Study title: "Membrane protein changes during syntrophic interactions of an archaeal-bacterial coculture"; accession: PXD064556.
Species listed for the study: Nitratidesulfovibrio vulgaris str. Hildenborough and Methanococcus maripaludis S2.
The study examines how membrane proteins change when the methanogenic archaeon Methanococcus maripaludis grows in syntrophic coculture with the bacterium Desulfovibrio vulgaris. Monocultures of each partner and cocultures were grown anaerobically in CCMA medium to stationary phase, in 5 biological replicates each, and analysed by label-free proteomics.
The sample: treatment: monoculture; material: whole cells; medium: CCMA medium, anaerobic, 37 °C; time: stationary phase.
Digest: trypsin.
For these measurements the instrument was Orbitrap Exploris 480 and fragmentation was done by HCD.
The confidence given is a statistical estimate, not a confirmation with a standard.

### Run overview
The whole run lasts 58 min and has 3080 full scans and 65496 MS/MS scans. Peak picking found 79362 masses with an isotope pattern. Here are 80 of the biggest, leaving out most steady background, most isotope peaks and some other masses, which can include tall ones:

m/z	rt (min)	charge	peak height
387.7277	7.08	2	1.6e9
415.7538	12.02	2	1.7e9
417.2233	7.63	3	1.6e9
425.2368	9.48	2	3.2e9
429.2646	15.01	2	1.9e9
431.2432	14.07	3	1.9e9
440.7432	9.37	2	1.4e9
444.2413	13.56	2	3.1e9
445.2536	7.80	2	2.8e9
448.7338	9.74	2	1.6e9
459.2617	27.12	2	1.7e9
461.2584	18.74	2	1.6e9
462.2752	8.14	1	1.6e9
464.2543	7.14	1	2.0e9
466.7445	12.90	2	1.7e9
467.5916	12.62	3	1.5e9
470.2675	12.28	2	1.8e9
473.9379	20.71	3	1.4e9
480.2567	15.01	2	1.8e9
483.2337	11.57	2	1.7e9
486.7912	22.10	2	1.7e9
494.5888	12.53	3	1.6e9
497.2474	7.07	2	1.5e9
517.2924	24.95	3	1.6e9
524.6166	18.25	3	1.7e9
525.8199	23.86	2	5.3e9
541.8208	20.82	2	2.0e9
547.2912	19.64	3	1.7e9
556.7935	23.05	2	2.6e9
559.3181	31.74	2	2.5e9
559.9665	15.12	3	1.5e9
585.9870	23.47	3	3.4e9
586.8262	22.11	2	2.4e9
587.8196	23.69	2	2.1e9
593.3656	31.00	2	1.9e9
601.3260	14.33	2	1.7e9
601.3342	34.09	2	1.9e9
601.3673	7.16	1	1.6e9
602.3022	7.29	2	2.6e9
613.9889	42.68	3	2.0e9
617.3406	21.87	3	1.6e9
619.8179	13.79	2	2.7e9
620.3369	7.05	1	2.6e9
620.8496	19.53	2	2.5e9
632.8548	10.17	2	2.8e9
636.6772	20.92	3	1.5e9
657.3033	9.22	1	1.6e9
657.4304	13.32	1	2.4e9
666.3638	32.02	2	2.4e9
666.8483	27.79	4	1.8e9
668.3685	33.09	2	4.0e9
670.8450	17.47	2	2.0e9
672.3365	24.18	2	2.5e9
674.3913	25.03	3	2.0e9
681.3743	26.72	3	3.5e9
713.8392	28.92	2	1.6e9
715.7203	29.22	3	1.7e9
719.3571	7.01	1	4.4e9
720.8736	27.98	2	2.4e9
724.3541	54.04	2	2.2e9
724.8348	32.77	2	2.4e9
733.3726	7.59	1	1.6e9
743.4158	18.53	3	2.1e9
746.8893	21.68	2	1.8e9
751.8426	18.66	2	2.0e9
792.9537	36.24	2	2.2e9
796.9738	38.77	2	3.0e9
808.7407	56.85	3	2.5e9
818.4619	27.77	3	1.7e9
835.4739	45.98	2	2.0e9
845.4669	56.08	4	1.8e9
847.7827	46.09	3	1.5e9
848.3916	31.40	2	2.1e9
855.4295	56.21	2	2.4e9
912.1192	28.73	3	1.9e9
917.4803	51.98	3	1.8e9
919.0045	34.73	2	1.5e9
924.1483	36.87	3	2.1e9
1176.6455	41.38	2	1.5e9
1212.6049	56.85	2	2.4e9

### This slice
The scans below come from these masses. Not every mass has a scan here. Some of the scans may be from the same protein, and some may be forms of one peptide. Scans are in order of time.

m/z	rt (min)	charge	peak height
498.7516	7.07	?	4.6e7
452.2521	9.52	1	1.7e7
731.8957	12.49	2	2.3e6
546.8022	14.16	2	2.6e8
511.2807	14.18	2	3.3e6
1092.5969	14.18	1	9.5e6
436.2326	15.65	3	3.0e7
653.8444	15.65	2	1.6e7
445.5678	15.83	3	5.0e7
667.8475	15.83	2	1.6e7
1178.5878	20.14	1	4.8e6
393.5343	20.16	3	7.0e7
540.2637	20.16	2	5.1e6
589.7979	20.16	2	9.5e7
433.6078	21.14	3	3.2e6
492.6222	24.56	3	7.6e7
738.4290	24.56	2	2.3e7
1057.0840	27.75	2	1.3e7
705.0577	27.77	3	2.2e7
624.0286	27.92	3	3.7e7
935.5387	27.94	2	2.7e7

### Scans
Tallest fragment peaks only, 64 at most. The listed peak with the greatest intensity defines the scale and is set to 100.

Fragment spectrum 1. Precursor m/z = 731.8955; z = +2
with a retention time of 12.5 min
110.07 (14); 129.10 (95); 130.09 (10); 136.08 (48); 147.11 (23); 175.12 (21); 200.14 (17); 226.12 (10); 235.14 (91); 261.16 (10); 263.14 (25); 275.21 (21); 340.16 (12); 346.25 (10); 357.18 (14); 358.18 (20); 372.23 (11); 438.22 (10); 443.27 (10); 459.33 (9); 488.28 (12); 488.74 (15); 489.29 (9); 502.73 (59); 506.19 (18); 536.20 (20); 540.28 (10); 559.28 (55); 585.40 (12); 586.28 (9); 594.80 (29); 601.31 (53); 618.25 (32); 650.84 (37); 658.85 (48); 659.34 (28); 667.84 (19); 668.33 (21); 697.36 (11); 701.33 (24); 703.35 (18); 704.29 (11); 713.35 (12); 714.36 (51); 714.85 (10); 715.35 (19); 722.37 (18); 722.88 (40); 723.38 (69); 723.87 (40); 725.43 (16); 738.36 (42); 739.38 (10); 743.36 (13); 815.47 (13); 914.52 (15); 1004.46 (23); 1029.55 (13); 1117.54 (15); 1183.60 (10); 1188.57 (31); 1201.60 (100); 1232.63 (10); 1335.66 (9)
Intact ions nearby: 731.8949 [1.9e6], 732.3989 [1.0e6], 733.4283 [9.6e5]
Peptide: RVGYFDHELAKK [99%]
Protein: Adenylosuccinate synthetase (purA, Q6LXC0)
Fragment annotation: y1 +K at 147.11 | y2 +K at 275.21 | y3 +A at 346.25 | y4 +L at 459.33 | y6 +HE at 725.43 | b6 at 738.36 | b7^2+ +H at 438.22 | b8 +E at 1004.46 | b8^2+ at 502.73 | b9 +L at 1117.54 | b9^2+ at 559.28 | b10 +A at 1188.57 | b10^2+ at 594.80 | b11^2+ +K at 658.85 | y1-H2O at 129.10 | y1-NH3 at 130.09 | b10-NH3^2+ at 586.28 | prec-H2O^2+ at 722.88 | prec-NH3^2+ at 723.38 | H immonium at 110.07 | Y immonium at 136.08

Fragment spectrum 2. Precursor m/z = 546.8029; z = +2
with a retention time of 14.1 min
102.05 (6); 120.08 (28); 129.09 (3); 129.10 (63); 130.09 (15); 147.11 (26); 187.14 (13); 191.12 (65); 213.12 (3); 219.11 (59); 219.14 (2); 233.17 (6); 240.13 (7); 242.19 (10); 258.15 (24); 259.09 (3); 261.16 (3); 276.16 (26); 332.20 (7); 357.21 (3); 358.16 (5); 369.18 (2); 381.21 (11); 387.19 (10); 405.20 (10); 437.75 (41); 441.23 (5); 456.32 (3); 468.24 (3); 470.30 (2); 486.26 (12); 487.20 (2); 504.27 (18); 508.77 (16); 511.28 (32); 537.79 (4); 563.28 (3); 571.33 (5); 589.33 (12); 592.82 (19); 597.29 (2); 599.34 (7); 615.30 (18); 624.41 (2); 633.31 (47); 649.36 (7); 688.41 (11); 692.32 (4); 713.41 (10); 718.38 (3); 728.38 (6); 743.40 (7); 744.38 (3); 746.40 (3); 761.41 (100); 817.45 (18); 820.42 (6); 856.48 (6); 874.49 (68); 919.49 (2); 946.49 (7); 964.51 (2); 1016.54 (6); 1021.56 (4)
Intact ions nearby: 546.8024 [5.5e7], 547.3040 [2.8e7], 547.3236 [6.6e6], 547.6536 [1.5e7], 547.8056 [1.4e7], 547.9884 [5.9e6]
Peptide: AFIKEVEEK [99%]
Protein: Adenylosuccinate synthetase (purA, Q6LXC0)
Fragment annotation: y1 +K at 147.11 | y2 +E at 276.16 | y3 +E at 405.20 | y4 +V at 504.27 | y5 +E at 633.31 | y6 +K at 761.41 | y6^2+ at 381.21 | y7 +I at 874.49 | y7^2+ at 437.75 | y8 +F at 1021.56 | y8^2+ at 511.28 | b2 +AF at 219.11 | b3 +I at 332.20 | b5 +KE at 589.33 | b6 +V at 688.41 | b7 +E at 817.45 | b8 +E at 946.49 | y1-H2O at 129.10 | y1-NH3 at 130.09 | y2-H2O at 258.15 | y3-H2O at 387.19 | y4-H2O at 486.26 | y5-H2O at 615.30 | y6-NH3 at 744.38 | y7-H2O at 856.48 | b5-H2O at 571.33 | a2 at 191.12 | prec-H2O^2+ at 537.79 | int. FI-CO at 233.17 | int. IK at 242.19 | int. EE at 259.09 | int. FI at 261.16 | int. KEV at 357.21 | int. EVE at 358.16 | int. IKEV at 470.30 | E immonium at 102.05 | F immonium at 120.08
Looks chimeric with: TIKLPAPVKEGNSSAK, charge 3, m/z 547.32; its peaks: b4 at 456.32 | y6 at 563.28 | b6 at 624.41 | y7 at 692.32 | y8 at 820.42 | y9 at 919.49 | y10 at 1016.54

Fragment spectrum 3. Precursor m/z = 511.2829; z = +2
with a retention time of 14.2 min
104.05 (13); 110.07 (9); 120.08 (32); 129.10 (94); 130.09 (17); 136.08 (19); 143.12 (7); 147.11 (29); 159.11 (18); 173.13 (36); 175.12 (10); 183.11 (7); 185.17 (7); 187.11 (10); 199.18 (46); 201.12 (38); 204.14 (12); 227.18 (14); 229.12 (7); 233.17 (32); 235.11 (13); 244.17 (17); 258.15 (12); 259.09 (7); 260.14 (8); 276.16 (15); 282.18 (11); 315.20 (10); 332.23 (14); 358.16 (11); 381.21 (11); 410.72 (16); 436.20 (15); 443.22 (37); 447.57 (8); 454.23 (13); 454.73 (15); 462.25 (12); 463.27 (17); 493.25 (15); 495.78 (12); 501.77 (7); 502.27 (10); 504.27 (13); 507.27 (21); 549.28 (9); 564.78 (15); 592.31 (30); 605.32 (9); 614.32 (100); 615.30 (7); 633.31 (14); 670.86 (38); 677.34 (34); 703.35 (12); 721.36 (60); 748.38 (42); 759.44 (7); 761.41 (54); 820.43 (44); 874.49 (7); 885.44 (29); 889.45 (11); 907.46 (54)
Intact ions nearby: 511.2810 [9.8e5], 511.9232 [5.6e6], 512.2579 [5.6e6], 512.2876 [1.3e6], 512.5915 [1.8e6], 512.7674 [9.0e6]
Against scan 2, the neutral mass is about 71.04 Da lighter. The two peak together, so the shorter may have broken off the longer in the ion source. Shared peaks include scan 2's y1, y2, y4, y5, y6, y6^2+ and y7.
Peptide: FIKEVEEK [99%]
Protein: Adenylosuccinate synthetase (purA, Q6LXC0)
Fragment annotation: y1 +K at 147.11 | y2 +E at 276.16 | y4 +VE at 504.27 | y5 +E at 633.31 | y6 +K at 761.41 | y6^2+ at 381.21 | y7 +I at 874.49 | y1-H2O at 129.10 | y1-NH3 at 130.09 | y2-H2O at 258.15 | y5-H2O at 615.30 | a2 at 233.17 | F immonium at 120.08

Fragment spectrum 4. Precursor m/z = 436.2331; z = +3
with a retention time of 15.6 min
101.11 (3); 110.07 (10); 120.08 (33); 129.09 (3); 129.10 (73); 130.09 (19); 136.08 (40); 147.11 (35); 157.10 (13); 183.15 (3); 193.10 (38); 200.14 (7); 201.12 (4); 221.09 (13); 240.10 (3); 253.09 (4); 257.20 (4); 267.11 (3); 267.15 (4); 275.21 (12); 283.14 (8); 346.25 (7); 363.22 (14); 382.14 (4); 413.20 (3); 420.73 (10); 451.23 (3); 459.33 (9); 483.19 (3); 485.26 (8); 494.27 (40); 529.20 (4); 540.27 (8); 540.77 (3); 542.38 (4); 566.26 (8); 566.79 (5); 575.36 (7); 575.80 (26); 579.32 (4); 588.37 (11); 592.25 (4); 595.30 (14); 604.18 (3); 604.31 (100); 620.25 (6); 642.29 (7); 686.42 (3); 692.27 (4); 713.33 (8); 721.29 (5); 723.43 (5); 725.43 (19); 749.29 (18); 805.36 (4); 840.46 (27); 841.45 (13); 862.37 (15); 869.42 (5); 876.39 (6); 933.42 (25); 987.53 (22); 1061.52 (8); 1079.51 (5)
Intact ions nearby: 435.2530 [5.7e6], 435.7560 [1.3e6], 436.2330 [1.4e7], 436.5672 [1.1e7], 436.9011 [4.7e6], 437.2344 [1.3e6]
Against scan 1, the neutral mass is about 156.10 Da lighter. Recurring here: that scan's y1, y2, y3, y4 and y6.
Peptide: VGYFDHELAKK [99%]
Protein: Adenylosuccinate synthetase (purA, Q6LXC0)
Fragment annotation: y1 +K at 147.11 | y2 +K at 275.21 | y3 +A at 346.25 | y4 +L at 459.33 | y5 +E at 588.37 | y6 +H at 725.43 | y6^2+ at 363.22 | y7 +D at 840.46 | y7^2+ at 420.73 | y8 +F at 987.53 | y8^2+ at 494.27 | y9^2+ +Y at 575.80 | y10^2+ +G at 604.31 | b2 +VG at 157.10 | y1-NH3 at 130.09 | y2-H2O at 257.20 | y8-H2O^2+ at 485.26 | y9-H2O^2+ at 566.79 | y10-H2O^2+ at 595.30 | a2 at 129.10 | int. GY-CO at 193.10 | int. AK at 200.14 | int. GY at 221.09 | int. DH at 253.09 | int. DHE at 382.14 | int. HELA at 451.23 | int. GYFD at 483.19 | int. FDHE at 529.20 | K immonium at 101.11 | H immonium at 110.07 | F immonium at 120.08 | Y immonium at 136.08

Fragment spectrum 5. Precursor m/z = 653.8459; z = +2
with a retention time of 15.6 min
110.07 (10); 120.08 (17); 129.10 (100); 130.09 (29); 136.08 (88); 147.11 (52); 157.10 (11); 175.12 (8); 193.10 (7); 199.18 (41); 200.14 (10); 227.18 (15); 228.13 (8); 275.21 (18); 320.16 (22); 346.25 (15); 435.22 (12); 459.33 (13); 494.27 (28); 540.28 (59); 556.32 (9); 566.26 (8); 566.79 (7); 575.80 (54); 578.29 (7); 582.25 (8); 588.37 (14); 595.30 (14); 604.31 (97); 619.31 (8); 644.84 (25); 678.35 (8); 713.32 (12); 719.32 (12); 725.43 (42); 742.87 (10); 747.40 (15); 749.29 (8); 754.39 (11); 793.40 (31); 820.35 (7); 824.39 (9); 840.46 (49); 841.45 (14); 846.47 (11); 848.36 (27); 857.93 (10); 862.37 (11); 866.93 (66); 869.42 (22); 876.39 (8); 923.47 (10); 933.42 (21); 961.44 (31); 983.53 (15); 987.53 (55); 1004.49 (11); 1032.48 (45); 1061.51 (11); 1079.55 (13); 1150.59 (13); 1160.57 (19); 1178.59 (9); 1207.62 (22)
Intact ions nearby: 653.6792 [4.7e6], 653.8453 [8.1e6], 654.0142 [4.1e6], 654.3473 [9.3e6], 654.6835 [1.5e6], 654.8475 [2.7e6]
Same neutral mass as scan 4, at another charge and at about the same time. The peaks in common include scan 4's y4, y5, y6, y7, y8, y8^2+, y9^2+ and y10^2+.
Peptide: VGYFDHELAKK [99%]
Protein: Adenylosuccinate synthetase (purA, Q6LXC0)
Fragment annotation: y1 +K at 147.11 | y2 +K at 275.21 | y3 +A at 346.25 | y4 +L at 459.33 | y5 +E at 588.37 | y6 +H at 725.43 | y7 +D at 840.46 | y8 +F at 987.53 | y8^2+ at 494.27 | y9 +Y at 1150.59 | y9^2+ at 575.80 | y10 +G at 1207.62 | y10^2+ at 604.31 | b2 +VG at 157.10 | b3 +Y at 320.16 | b5 +FD at 582.25 | b6 +H at 719.32 | b7 +E at 848.36 | b8 +L at 961.44 | b9 +A at 1032.48 | b10 +K at 1160.57 | y1-NH3 at 130.09 | y9-H2O^2+ at 566.79 | y10-H2O^2+ at 595.30 | a2 at 129.10 | a9 at 1004.49 | prec-H2O^2+ at 644.84 | int. AK at 200.14 | H immonium at 110.07 | F immonium at 120.08 | Y immonium at 136.08
Looks chimeric with: IIFTEEDKHVKESVER, charge 3, m/z 653.68; its peaks: y1 at 175.12 | b2 at 227.18 | y5 at 619.31 | y6 at 747.40 | y7 at 846.47 | y8 at 983.53

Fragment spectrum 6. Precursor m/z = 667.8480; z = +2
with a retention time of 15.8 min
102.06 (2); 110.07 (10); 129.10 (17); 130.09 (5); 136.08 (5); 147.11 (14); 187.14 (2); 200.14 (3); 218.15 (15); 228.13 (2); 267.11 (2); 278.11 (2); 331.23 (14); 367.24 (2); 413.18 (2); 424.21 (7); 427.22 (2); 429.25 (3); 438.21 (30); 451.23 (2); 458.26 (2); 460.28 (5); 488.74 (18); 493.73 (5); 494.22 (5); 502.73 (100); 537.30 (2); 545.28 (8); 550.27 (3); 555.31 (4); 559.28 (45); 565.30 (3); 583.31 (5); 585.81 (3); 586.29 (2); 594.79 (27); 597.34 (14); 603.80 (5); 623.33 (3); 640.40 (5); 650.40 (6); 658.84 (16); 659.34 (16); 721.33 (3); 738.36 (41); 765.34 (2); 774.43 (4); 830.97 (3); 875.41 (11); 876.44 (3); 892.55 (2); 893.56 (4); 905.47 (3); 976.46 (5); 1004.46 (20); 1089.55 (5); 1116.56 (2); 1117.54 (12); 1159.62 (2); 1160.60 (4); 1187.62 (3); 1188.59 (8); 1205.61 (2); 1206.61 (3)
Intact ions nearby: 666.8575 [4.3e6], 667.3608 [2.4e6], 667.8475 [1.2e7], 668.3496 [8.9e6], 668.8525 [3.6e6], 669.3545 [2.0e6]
Relative to scan 1, this peptide measures about 128.10 Da lighter. Recurring here: that scan's b7^2+, b8, b8^2+, b9, b9^2+, b10, b10^2+ and y1. Shifted by that mass: scan 1's y3 to 218.15 (y2 here), y4 to 331.23 (y3 here), y6 to 597.34 (y5 here).
Peptide: RVGYFDHELAK [99%]
Protein: Adenylosuccinate synthetase (purA, Q6LXC0)
Fragment annotation: y1 +K at 147.11 | y2 +A at 218.15 | y3 +L at 331.23 | y4 +E at 460.28 | y5 +H at 597.34 | b5 at 623.33 | b6 +D at 738.36 | b7 +H at 875.41 | b7^2+ at 438.21 | b8 +E at 1004.46 | b8^2+ at 502.73 | b9 +L at 1117.54 | b9^2+ at 559.28 | b10 +A at 1188.59 | b10^2+ at 594.79 | y1-H2O at 129.10 | y1-NH3 at 130.09 | y2-H2O at 200.14 | b6-NH3 at 721.33 | b8-H2O^2+ at 493.73 | b8-NH3^2+ at 494.22 | b9-H2O^2+ at 550.27 | b10-NH3^2+ at 586.29 | a8 at 976.46 | a9 at 1089.55 | prec-H2O^2+ at 658.84 | prec-NH3^2+ at 659.34 | int. HE at 267.11 | int. HELA at 451.23 | E immonium at 102.06 | H immonium at 110.07 | Y immonium at 136.08

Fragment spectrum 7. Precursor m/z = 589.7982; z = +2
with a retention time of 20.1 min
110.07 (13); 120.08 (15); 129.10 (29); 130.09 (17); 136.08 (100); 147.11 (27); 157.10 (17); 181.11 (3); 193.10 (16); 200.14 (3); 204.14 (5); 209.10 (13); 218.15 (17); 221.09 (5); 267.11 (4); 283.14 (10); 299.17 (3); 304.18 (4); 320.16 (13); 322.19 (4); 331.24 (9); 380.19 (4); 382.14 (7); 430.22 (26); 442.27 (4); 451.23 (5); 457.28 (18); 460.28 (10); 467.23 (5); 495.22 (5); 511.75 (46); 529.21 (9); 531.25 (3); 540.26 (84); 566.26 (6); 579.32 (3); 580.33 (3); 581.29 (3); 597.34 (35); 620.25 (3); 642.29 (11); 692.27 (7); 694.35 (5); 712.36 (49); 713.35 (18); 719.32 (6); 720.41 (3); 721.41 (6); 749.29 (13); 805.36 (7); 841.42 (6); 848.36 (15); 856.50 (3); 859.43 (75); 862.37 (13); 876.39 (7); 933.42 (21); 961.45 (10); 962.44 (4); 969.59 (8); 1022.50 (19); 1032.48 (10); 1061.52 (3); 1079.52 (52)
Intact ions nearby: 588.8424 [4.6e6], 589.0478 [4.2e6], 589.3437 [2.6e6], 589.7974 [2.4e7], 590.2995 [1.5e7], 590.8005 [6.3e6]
Relative to scan 5, this peptide measures about 128.10 Da lighter. The peaks in common include scan 5's b2, b3, b6, b7, b8, b9 and y1. Shifted by that mass: that scan's y3 to 218.15 (y2 here), y4 to 331.24 (y3 here), y5 to 460.28 (y4 here), y6 to 597.34 (y5 here), y7 to 712.36 (y6 here).
Peptide: VGYFDHELAK [99%]
Protein: Adenylosuccinate synthetase (purA, Q6LXC0)
Fragment annotation: y1 +K at 147.11 | y2 +A at 218.15 | y3 +L at 331.24 | y4 +E at 460.28 | y5 +H at 597.34 | y5^2+ at 299.17 | y6 +D at 712.36 | y7 +F at 859.43 | y7^2+ at 430.22 | y8 +Y at 1022.50 | y8^2+ at 511.75 | y9 +G at 1079.52 | y9^2+ at 540.26 | b2 +VG at 157.10 | b3 +Y at 320.16 | b4 +F at 467.23 | b6 +DH at 719.32 | b7 +E at 848.36 | b8 +L at 961.45 | b9 +A at 1032.48 | y1-NH3 at 130.09 | y2-H2O at 200.14 | y4-H2O at 442.27 | y5-H2O at 579.32 | y6-H2O at 694.35 | y7-H2O at 841.42 | y9-H2O^2+ at 531.25 | a2 at 129.10 | int. GY-CO at 193.10 | int. GY at 221.09 | int. HEL at 380.19 | int. DHE at 382.14 | int. HELA at 451.23 | int. DHEL at 495.22 | int. FDHE at 529.21 | H immonium at 110.07 | F immonium at 120.08 | Y immonium at 136.08

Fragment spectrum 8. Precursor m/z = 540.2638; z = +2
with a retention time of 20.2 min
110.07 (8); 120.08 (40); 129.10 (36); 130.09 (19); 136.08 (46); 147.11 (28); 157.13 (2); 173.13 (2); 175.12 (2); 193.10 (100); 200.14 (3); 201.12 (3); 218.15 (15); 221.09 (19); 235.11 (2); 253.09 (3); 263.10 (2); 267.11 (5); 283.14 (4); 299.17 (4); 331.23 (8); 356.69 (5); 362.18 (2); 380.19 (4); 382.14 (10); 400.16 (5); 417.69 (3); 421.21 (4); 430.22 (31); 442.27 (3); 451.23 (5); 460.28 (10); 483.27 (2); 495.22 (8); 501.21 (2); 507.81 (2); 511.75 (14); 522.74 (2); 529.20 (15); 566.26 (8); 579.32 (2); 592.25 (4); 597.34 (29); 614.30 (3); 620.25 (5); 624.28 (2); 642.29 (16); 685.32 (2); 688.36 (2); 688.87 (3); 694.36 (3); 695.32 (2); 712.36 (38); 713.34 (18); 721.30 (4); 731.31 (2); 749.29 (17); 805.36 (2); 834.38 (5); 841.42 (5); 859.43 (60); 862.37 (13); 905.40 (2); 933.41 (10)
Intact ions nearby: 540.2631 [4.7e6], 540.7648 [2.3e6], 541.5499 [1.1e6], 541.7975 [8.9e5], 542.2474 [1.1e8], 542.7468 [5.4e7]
Against scan 7, the neutral mass is about 99.07 Da lighter. The two peak together, so the shorter may have broken off the longer in the ion source. Shared peaks include scan 7's y3, y4, y5, y5^2+, y6, y7, y7^2+ and y8^2+. Shifted by that mass: scan 7's b3 to 221.09 (b2 here), b6 to 620.25 (b5 here), b7 to 749.29 (b6 here), b8 to 862.37 (b7 here), b9 to 933.41 (b8 here).
Peptide: GYFDHELAK [99%]
Protein: Adenylosuccinate synthetase (purA, Q6LXC0)
Fragment annotation: y1 +K at 147.11 | y2 +A at 218.15 | y3 +L at 331.23 | y4 +E at 460.28 | y5 +H at 597.34 | y5^2+ at 299.17 | y6 +D at 712.36 | y6^2+ at 356.69 | y7 +F at 859.43 | y7^2+ at 430.22 | y8^2+ +Y at 511.75 | b2 +GY at 221.09 | b5 +FDH at 620.25 | b6 +E at 749.29 | b7 +L at 862.37 | b8 +A at 933.41 | y1-H2O at 129.10 | y1-NH3 at 130.09 | y2-H2O at 200.14 | y2-NH3 at 201.12 | y4-H2O at 442.27 | y5-H2O at 579.32 | y7-H2O at 841.42 | y7-H2O^2+ at 421.21 | a2 at 193.10 | a5 at 592.25 | a6 at 721.30 | a7 at 834.38 | int. FD-CO at 235.11 | int. DH at 253.09 | int. FD at 263.10 | int. HE at 267.11 | int. HEL-H2O at 362.18 | int. HEL at 380.19 | int. DHE at 382.14 | int. FDH at 400.16 | int. HELA at 451.23 | int. DHEL at 495.22 | int. FDHE at 529.20 | H immonium at 110.07 | F immonium at 120.08 | Y immonium at 136.08

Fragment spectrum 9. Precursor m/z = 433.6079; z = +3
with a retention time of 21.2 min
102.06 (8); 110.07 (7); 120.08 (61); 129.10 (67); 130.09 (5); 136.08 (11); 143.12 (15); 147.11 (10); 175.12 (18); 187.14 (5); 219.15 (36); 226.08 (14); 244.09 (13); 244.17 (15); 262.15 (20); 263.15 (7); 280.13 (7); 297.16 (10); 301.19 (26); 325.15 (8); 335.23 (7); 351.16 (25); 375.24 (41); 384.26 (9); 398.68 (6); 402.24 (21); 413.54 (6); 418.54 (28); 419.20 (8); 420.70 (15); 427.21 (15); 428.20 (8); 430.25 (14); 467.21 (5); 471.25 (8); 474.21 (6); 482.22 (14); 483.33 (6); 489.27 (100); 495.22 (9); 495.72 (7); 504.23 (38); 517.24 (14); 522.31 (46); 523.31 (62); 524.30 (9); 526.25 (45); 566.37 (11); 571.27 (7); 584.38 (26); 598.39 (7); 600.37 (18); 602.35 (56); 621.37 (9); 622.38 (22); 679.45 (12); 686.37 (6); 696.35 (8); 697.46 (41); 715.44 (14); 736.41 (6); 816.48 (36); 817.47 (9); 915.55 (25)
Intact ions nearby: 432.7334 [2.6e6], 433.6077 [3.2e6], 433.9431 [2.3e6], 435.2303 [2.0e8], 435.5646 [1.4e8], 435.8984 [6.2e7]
Peptide: VGVKVTLISTGPK [99%]
Protein: Adenylosuccinate synthetase (purA, Q6LXC0)
Fragment annotation: y1 +K at 147.11 | y2 +P at 244.17 | y3 +G at 301.19 | y4 +T at 402.24 | y5 +S at 489.27 | y6 +I at 602.35 | y7 +L at 715.44 | y8 +T at 816.48 | y9 +V at 915.55 | y12^2+ +GVK at 600.37 | b4 at 384.26 | b5 +V at 483.33 | b6 +T at 584.38 | b7 +L at 697.46 | y1-NH3 at 130.09 | y5-H2O at 471.25 | b6-H2O at 566.37 | b7-H2O at 679.45 | a2 at 129.10

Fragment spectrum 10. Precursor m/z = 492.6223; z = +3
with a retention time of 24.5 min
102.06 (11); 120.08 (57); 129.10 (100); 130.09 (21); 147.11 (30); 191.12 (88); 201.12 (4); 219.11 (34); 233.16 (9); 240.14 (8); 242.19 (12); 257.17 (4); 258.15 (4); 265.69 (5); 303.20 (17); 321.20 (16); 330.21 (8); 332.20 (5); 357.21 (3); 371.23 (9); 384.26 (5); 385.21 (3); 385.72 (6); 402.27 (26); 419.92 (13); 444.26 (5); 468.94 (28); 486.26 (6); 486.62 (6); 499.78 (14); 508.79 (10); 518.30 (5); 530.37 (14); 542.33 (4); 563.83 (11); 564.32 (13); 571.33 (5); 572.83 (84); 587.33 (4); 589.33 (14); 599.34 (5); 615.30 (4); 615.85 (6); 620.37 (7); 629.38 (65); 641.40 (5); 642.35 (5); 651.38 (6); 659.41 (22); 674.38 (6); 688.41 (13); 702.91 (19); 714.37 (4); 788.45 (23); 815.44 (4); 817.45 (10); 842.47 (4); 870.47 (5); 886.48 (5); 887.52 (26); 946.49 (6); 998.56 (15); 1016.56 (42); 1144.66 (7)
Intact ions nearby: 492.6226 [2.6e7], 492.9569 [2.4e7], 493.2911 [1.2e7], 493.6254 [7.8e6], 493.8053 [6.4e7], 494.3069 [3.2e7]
Against scan 2, this peptide measures about 383.25 Da heavier. Shared peaks include scan 2's b2, b3, b5, b6, b7, b8 and y1. Shifted by that mass: scan 2's y2 to 659.41 (y6 here), y3 to 788.45 (y7 here), y4 to 887.52 (y8 here), y5 to 1016.56 (y9 here), y6 to 1144.66 (y10 here).
Peptide: AFIKEVEEKVGVK [99%]
Protein: Adenylosuccinate synthetase (purA, Q6LXC0)
Fragment annotation: y1 +K at 147.11 | y3 +GV at 303.20 | y4 +V at 402.27 | y5 +K at 530.37 | y5^2+ at 265.69 | y6 +E at 659.41 | y6^2+ at 330.21 | y7 +E at 788.45 | y8 +V at 887.52 | y8^2+ at 444.26 | y9 +E at 1016.56 | y9^2+ at 508.79 | y10 +K at 1144.66 | y10^2+ at 572.83 | y11^2+ +I at 629.38 | y11^3+ at 419.92 | y12^2+ +F at 702.91 | y12^3+ at 468.94 | b2 +AF at 219.11 | b3 +I at 332.20 | b5 +KE at 589.33 | b6 +V at 688.41 | b7 +E at 817.45 | b8 +E at 946.49 | b10^2+ +KV at 587.33 | y1-H2O at 129.10 | y1-NH3 at 130.09 | y4-H2O at 384.26 | y5-NH3^2+ at 257.17 | y6-H2O at 641.40 | y6-H2O^2+ at 321.20 | y7-H2O^2+ at 385.72 | y9-H2O at 998.56 | y9-H2O^2+ at 499.78 | y10-H2O^2+ at 563.83 | y10-NH3^2+ at 564.32 | y11-H2O^2+ at 620.37 | b5-H2O at 571.33 | a2 at 191.12 | prec-H2O^3+ at 486.62 | int. KE-H2O at 240.14 | int. IK at 242.19 | int. KE at 258.15 | int. KEV at 357.21 | int. IKE at 371.23 | int. KEVE at 486.26 | int. FIKE at 518.30 | E immonium at 102.06 | F immonium at 120.08

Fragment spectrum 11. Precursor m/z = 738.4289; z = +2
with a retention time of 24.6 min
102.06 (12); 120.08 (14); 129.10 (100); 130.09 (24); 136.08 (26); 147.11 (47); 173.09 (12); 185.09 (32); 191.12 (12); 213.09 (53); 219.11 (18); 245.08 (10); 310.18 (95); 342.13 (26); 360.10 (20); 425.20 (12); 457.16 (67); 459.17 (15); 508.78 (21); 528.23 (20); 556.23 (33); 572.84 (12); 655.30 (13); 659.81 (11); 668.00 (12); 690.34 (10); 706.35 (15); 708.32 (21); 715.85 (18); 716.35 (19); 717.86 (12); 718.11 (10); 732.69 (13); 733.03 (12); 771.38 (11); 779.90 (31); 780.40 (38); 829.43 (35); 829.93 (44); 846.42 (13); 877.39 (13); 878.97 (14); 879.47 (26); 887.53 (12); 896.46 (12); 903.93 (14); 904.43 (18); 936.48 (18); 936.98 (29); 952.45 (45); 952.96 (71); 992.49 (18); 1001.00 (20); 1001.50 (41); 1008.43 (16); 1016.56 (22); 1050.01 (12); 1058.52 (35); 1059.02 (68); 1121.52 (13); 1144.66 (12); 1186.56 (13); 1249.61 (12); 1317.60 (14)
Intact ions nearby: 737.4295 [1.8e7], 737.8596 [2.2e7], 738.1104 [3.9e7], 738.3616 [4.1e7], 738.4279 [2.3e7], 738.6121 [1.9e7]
Same neutral mass as scan 10, in a different charge state and at about the same time. The peaks in common include that scan's b2, y1, y8, y9, y9^2+, y10 and y10^2+.
Peptide: AFIKEVEEKVGVK [90%]
Protein: Adenylosuccinate synthetase (purA, Q6LXC0)
Fragment annotation: y1 +K at 147.11 | y8 at 887.53 | y9 +E at 1016.56 | y9^2+ at 508.78 | y10 +K at 1144.66 | y10^2+ at 572.84 | b2 +AF at 219.11 | y1-H2O at 129.10 | y1-NH3 at 130.09 | a2 at 191.12 | E immonium at 102.06 | F immonium at 120.08

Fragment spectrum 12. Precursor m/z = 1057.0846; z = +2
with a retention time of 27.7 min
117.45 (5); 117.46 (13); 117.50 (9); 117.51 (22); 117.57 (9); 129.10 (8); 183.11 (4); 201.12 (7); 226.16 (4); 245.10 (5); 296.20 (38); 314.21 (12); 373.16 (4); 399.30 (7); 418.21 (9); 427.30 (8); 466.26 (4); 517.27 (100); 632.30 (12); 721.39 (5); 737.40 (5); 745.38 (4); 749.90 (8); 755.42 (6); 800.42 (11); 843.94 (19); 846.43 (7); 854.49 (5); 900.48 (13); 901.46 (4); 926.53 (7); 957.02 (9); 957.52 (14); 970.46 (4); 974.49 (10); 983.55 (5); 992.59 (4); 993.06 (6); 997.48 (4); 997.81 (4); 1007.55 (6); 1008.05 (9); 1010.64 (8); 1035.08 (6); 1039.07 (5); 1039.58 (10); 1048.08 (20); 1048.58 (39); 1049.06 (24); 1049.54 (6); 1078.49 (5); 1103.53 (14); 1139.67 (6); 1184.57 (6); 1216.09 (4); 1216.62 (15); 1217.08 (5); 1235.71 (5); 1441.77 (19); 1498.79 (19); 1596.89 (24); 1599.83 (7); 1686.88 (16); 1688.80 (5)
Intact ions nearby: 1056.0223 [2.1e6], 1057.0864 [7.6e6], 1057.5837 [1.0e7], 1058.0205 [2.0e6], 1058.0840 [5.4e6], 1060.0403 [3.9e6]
Peptide: VTLISTGPKLEQTIDVRNE [99%]
Protein: Adenylosuccinate synthetase (purA, Q6LXC0)
Fragment annotation: y3 +RNE at 418.21 | y4 +V at 517.27 | y5 +D at 632.30 | y6 +I at 745.38 | y7 +T at 846.43 | y8 +Q at 974.49 | y9 +E at 1103.53 | y10 +L at 1216.62 | y12 +PK at 1441.77 | y12^2+ at 721.39 | y13 +G at 1498.79 | y13^2+ at 749.90 | y14 +T at 1599.83 | y14^2+ at 800.42 | y15 +S at 1686.88 | y15^2+ at 843.94 | y16^2+ +I at 900.48 | y17^2+ +L at 957.02 | y18^2+ +T at 1007.55 | b2 +VT at 201.12 | b3 +L at 314.21 | b4 +I at 427.30 | b10 at 1010.64 | b11 +E at 1139.67 | b15 at 1596.89 | b17^2+ +VR at 926.53 | b18^2+ +N at 983.55 | b2-H2O at 183.11 | b3-H2O at 296.20 | a4 at 399.30 | prec-H2O^2+ at 1048.08 | prec-NH3^2+ at 1048.58 | int. PK at 226.16 | y17^2+ isotope at 957.52 | y18^2+ isotope at 1008.05

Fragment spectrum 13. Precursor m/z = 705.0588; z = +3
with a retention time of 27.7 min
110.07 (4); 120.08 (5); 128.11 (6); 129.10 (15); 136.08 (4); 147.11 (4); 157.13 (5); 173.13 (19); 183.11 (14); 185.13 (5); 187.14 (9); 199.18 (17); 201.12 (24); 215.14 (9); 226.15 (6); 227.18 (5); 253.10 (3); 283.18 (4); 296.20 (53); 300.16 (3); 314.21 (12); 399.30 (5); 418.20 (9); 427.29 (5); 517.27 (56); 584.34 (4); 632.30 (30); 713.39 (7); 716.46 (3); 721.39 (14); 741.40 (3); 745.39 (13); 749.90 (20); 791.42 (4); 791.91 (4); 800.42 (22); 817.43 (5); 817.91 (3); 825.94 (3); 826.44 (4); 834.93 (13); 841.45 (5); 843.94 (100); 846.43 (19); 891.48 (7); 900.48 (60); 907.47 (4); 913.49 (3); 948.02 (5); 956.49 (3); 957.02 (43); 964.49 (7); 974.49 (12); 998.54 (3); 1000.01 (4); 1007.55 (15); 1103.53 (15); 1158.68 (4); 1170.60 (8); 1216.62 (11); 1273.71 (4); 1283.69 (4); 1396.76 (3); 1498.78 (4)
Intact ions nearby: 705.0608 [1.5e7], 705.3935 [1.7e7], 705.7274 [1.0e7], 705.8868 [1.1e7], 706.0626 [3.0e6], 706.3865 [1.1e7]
Same neutral mass as scan 12, at another charge and at about the same time. The peaks in common include scan 12's y12^2+, y13, y13^2+, y14^2+, y15^2+, y16^2+, y17^2+ and y18^2+.
Peptide: VTLISTGPKLEQTIDVRNE [99%]
Protein: Adenylosuccinate synthetase (purA, Q6LXC0)
Fragment annotation: y3 +RNE at 418.20 | y4 +V at 517.27 | y5 +D at 632.30 | y6 +I at 745.39 | y7 +T at 846.43 | y8 +Q at 974.49 | y9 +E at 1103.53 | y10 +L at 1216.62 | y12^2+ +PK at 721.39 | y13 +G at 1498.78 | y13^2+ at 749.90 | y14^2+ +T at 800.42 | y15^2+ +S at 843.94 | y16^2+ +I at 900.48 | y17^2+ +L at 957.02 | y18^2+ +T at 1007.55 | b2 +VT at 201.12 | b3 +L at 314.21 | b4 +I at 427.29 | y8-H2O at 956.49 | y14-H2O^2+ at 791.42 | y14-NH3^2+ at 791.91 | y15-H2O^2+ at 834.93 | y16-H2O^2+ at 891.48 | y17-H2O^2+ at 948.02 | y18-H2O^2+ at 998.54 | b2-H2O at 183.11 | b3-H2O at 296.20 | a2 at 173.13 | a4 at 399.30 | int. TL-CO at 187.14 | int. LI-CO at 199.18 | int. TL at 215.14 | int. PK at 226.15 | int. LI at 227.18 | int. GPK at 283.18

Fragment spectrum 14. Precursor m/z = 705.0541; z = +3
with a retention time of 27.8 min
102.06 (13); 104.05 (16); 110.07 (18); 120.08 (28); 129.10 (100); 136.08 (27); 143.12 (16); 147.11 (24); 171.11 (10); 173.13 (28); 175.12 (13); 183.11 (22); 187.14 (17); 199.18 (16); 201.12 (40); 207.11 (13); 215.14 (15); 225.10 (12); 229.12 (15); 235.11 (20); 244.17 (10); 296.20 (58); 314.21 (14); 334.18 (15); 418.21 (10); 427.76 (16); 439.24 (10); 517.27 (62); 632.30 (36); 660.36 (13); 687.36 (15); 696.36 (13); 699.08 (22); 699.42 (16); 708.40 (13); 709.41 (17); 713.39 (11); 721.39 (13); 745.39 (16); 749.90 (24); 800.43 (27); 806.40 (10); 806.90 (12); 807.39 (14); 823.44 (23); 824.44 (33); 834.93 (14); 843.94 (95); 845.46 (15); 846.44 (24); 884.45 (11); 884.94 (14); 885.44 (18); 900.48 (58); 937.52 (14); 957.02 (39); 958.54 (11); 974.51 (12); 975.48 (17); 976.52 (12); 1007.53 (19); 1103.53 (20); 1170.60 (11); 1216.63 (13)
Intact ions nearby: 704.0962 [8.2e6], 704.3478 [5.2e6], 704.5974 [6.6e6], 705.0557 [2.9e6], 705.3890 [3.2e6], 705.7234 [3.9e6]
The same precursor as scan 13 and at about the same time. Shared peaks include that scan's y10, y12^2+, y13^2+, y14^2+, y15^2+, y16^2+, y17^2+ and y18^2+.
Peptide: VTLISTGPKLEQTIDVRNE [99%]
Protein: Adenylosuccinate synthetase (purA, Q6LXC0)
Fragment annotation: y3 +RNE at 418.21 | y4 +V at 517.27 | y5 +D at 632.30 | y6 +I at 745.39 | y7 +T at 846.44 | y8 +Q at 974.51 | y9 +E at 1103.53 | y10 +L at 1216.63 | y12^2+ +PK at 721.39 | y13^2+ +G at 749.90 | y14^2+ +T at 800.43 | y15^2+ +S at 843.94 | y16^2+ +I at 900.48 | y17^2+ +L at 957.02 | y18^2+ +T at 1007.53 | b2 +VT at 201.12 | b3 +L at 314.21 | y15-H2O^2+ at 834.93 | b2-H2O at 183.11 | b3-H2O at 296.20 | a2 at 173.13 | int. TL-CO at 187.14 | int. TL at 215.14 | int. ID at 229.12 | E immonium at 102.06

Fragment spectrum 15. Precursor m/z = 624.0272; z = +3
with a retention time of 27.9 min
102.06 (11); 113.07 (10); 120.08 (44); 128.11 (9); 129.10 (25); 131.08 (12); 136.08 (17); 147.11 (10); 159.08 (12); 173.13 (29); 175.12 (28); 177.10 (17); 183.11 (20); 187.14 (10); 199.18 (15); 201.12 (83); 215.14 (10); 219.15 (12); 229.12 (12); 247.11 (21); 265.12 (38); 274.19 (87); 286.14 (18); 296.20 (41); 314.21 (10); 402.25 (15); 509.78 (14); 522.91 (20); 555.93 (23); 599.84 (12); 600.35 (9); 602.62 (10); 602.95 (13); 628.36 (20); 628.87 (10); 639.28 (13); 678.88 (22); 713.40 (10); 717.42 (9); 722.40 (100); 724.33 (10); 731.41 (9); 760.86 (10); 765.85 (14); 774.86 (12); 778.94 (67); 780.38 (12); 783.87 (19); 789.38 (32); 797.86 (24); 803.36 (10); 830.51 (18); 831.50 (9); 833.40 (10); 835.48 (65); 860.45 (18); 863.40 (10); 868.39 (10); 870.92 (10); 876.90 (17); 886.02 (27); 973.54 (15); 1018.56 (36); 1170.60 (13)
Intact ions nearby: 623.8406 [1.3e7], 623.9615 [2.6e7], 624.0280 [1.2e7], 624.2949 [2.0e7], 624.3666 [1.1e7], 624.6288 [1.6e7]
Against scan 14, this peptide measures about 243.08 Da lighter. Recurring here: that scan's b2 and b3. Shifted by that mass, divided by the ion's charge: scan 14's y4 to 274.19 (y2 here), y9 to 860.45 (y7 here), y10 to 973.54 (y8 here), y12^2+ to 599.84 (y10^2+ here), y13^2+ to 628.36 (y11^2+ here).
Peptide: VTLISTGPKLEQTIDVR [99%]
Protein: Adenylosuccinate synthetase (purA, Q6LXC0)
Fragment annotation: y1 +R at 175.12 | y2 +V at 274.19 | y7 at 860.45 | y8 +L at 973.54 | y10^2+ +PK at 599.84 | y11^2+ +G at 628.36 | y12^2+ +T at 678.88 | y13^2+ +S at 722.40 | y14^2+ +I at 778.94 | y15^2+ +L at 835.48 | b2 +VT at 201.12 | b3 +L at 314.21 | y6-H2O at 713.40 | b2-H2O at 183.11 | b3-H2O at 296.20 | a2 at 173.13 | int. TG-CO at 131.08 | int. TG at 159.08 | int. TL-CO at 187.14 | int. TL at 215.14 | int. ID at 229.12 | E immonium at 102.06

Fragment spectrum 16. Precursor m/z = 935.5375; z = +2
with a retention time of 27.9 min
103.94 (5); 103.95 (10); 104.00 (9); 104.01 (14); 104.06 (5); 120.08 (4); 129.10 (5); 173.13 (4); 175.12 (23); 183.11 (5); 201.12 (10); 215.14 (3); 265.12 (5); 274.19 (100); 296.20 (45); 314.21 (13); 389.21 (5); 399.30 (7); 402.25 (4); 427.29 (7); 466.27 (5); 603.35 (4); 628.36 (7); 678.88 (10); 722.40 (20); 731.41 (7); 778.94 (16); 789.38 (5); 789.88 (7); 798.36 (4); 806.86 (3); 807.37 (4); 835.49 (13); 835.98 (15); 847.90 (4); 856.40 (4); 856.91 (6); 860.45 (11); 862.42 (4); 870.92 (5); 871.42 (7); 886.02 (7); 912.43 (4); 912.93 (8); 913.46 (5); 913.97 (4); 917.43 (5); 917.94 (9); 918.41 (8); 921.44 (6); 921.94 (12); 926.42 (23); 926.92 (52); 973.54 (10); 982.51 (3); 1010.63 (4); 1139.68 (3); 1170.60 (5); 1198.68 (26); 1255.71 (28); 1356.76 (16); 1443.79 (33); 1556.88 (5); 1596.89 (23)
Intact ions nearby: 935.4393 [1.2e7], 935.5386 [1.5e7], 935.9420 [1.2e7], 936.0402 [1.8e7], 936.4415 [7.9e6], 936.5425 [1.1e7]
The same neutral mass as scan 15, in a different charge state and at about the same time. Shared peaks include scan 15's y2, y7, y8, y11^2+, y12^2+, y13^2+, y14^2+ and y15^2+.
Peptide: VTLISTGPKLEQTIDVR [99%]
Protein: Adenylosuccinate synthetase (purA, Q6LXC0)
Fragment annotation: y1 +R at 175.12 | y2 +V at 274.19 | y3 +D at 389.21 | y5 +TI at 603.35 | y6 +Q at 731.41 | y7 +E at 860.45 | y8 +L at 973.54 | y10 +PK at 1198.68 | y11 +G at 1255.71 | y11^2+ at 628.36 | y12 +T at 1356.76 | y12^2+ at 678.88 | y13 +S at 1443.79 | y13^2+ at 722.40 | y14 +I at 1556.88 | y14^2+ at 778.94 | y15^2+ +L at 835.49 | b2 +VT at 201.12 | b3 +L at 314.21 | b4 +I at 427.29 | b10 at 1010.63 | b11 +E at 1139.68 | b15 at 1596.89 | b2-H2O at 183.11 | b3-H2O at 296.20 | a2 at 173.13 | a4 at 399.30 | int. TL at 215.14 | y15^2+ isotope at 835.98

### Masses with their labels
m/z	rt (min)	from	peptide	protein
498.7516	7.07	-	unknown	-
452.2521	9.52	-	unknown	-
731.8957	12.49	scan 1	RVGYFDHELAKK	purA
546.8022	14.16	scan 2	AFIKEVEEK	purA
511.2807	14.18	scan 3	FIKEVEEK	purA
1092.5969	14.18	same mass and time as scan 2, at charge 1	AFIKEVEEK	purA
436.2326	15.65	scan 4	VGYFDHELAKK	purA
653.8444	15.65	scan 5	VGYFDHELAKK	purA
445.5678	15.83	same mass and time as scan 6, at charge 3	RVGYFDHELAK	purA
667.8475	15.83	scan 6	RVGYFDHELAK	purA
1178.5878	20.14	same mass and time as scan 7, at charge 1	VGYFDHELAK	purA
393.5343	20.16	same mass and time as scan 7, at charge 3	VGYFDHELAK	purA
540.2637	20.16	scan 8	GYFDHELAK	purA
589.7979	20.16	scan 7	VGYFDHELAK	purA
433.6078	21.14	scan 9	VGVKVTLISTGPK	purA
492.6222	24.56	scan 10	AFIKEVEEKVGVK	purA
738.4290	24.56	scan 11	AFIKEVEEKVGVK	purA
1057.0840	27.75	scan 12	VTLISTGPKLEQTIDVRNE	purA
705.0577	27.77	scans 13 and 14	VTLISTGPKLEQTIDVRNE	purA
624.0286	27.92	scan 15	VTLISTGPKLEQTIDVR	purA
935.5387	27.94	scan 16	VTLISTGPKLEQTIDVR	purA

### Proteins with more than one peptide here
- Scans 1, 2, 3, 4, 5, 6, 7, 8, 9, 10, 11, 12, 13, 14, 15 and 16: 11 peptides of Adenylosuccinate synthetase (purA, Q6LXC0). These scans cover residues 259-270 and 307-338 of its 338 residues.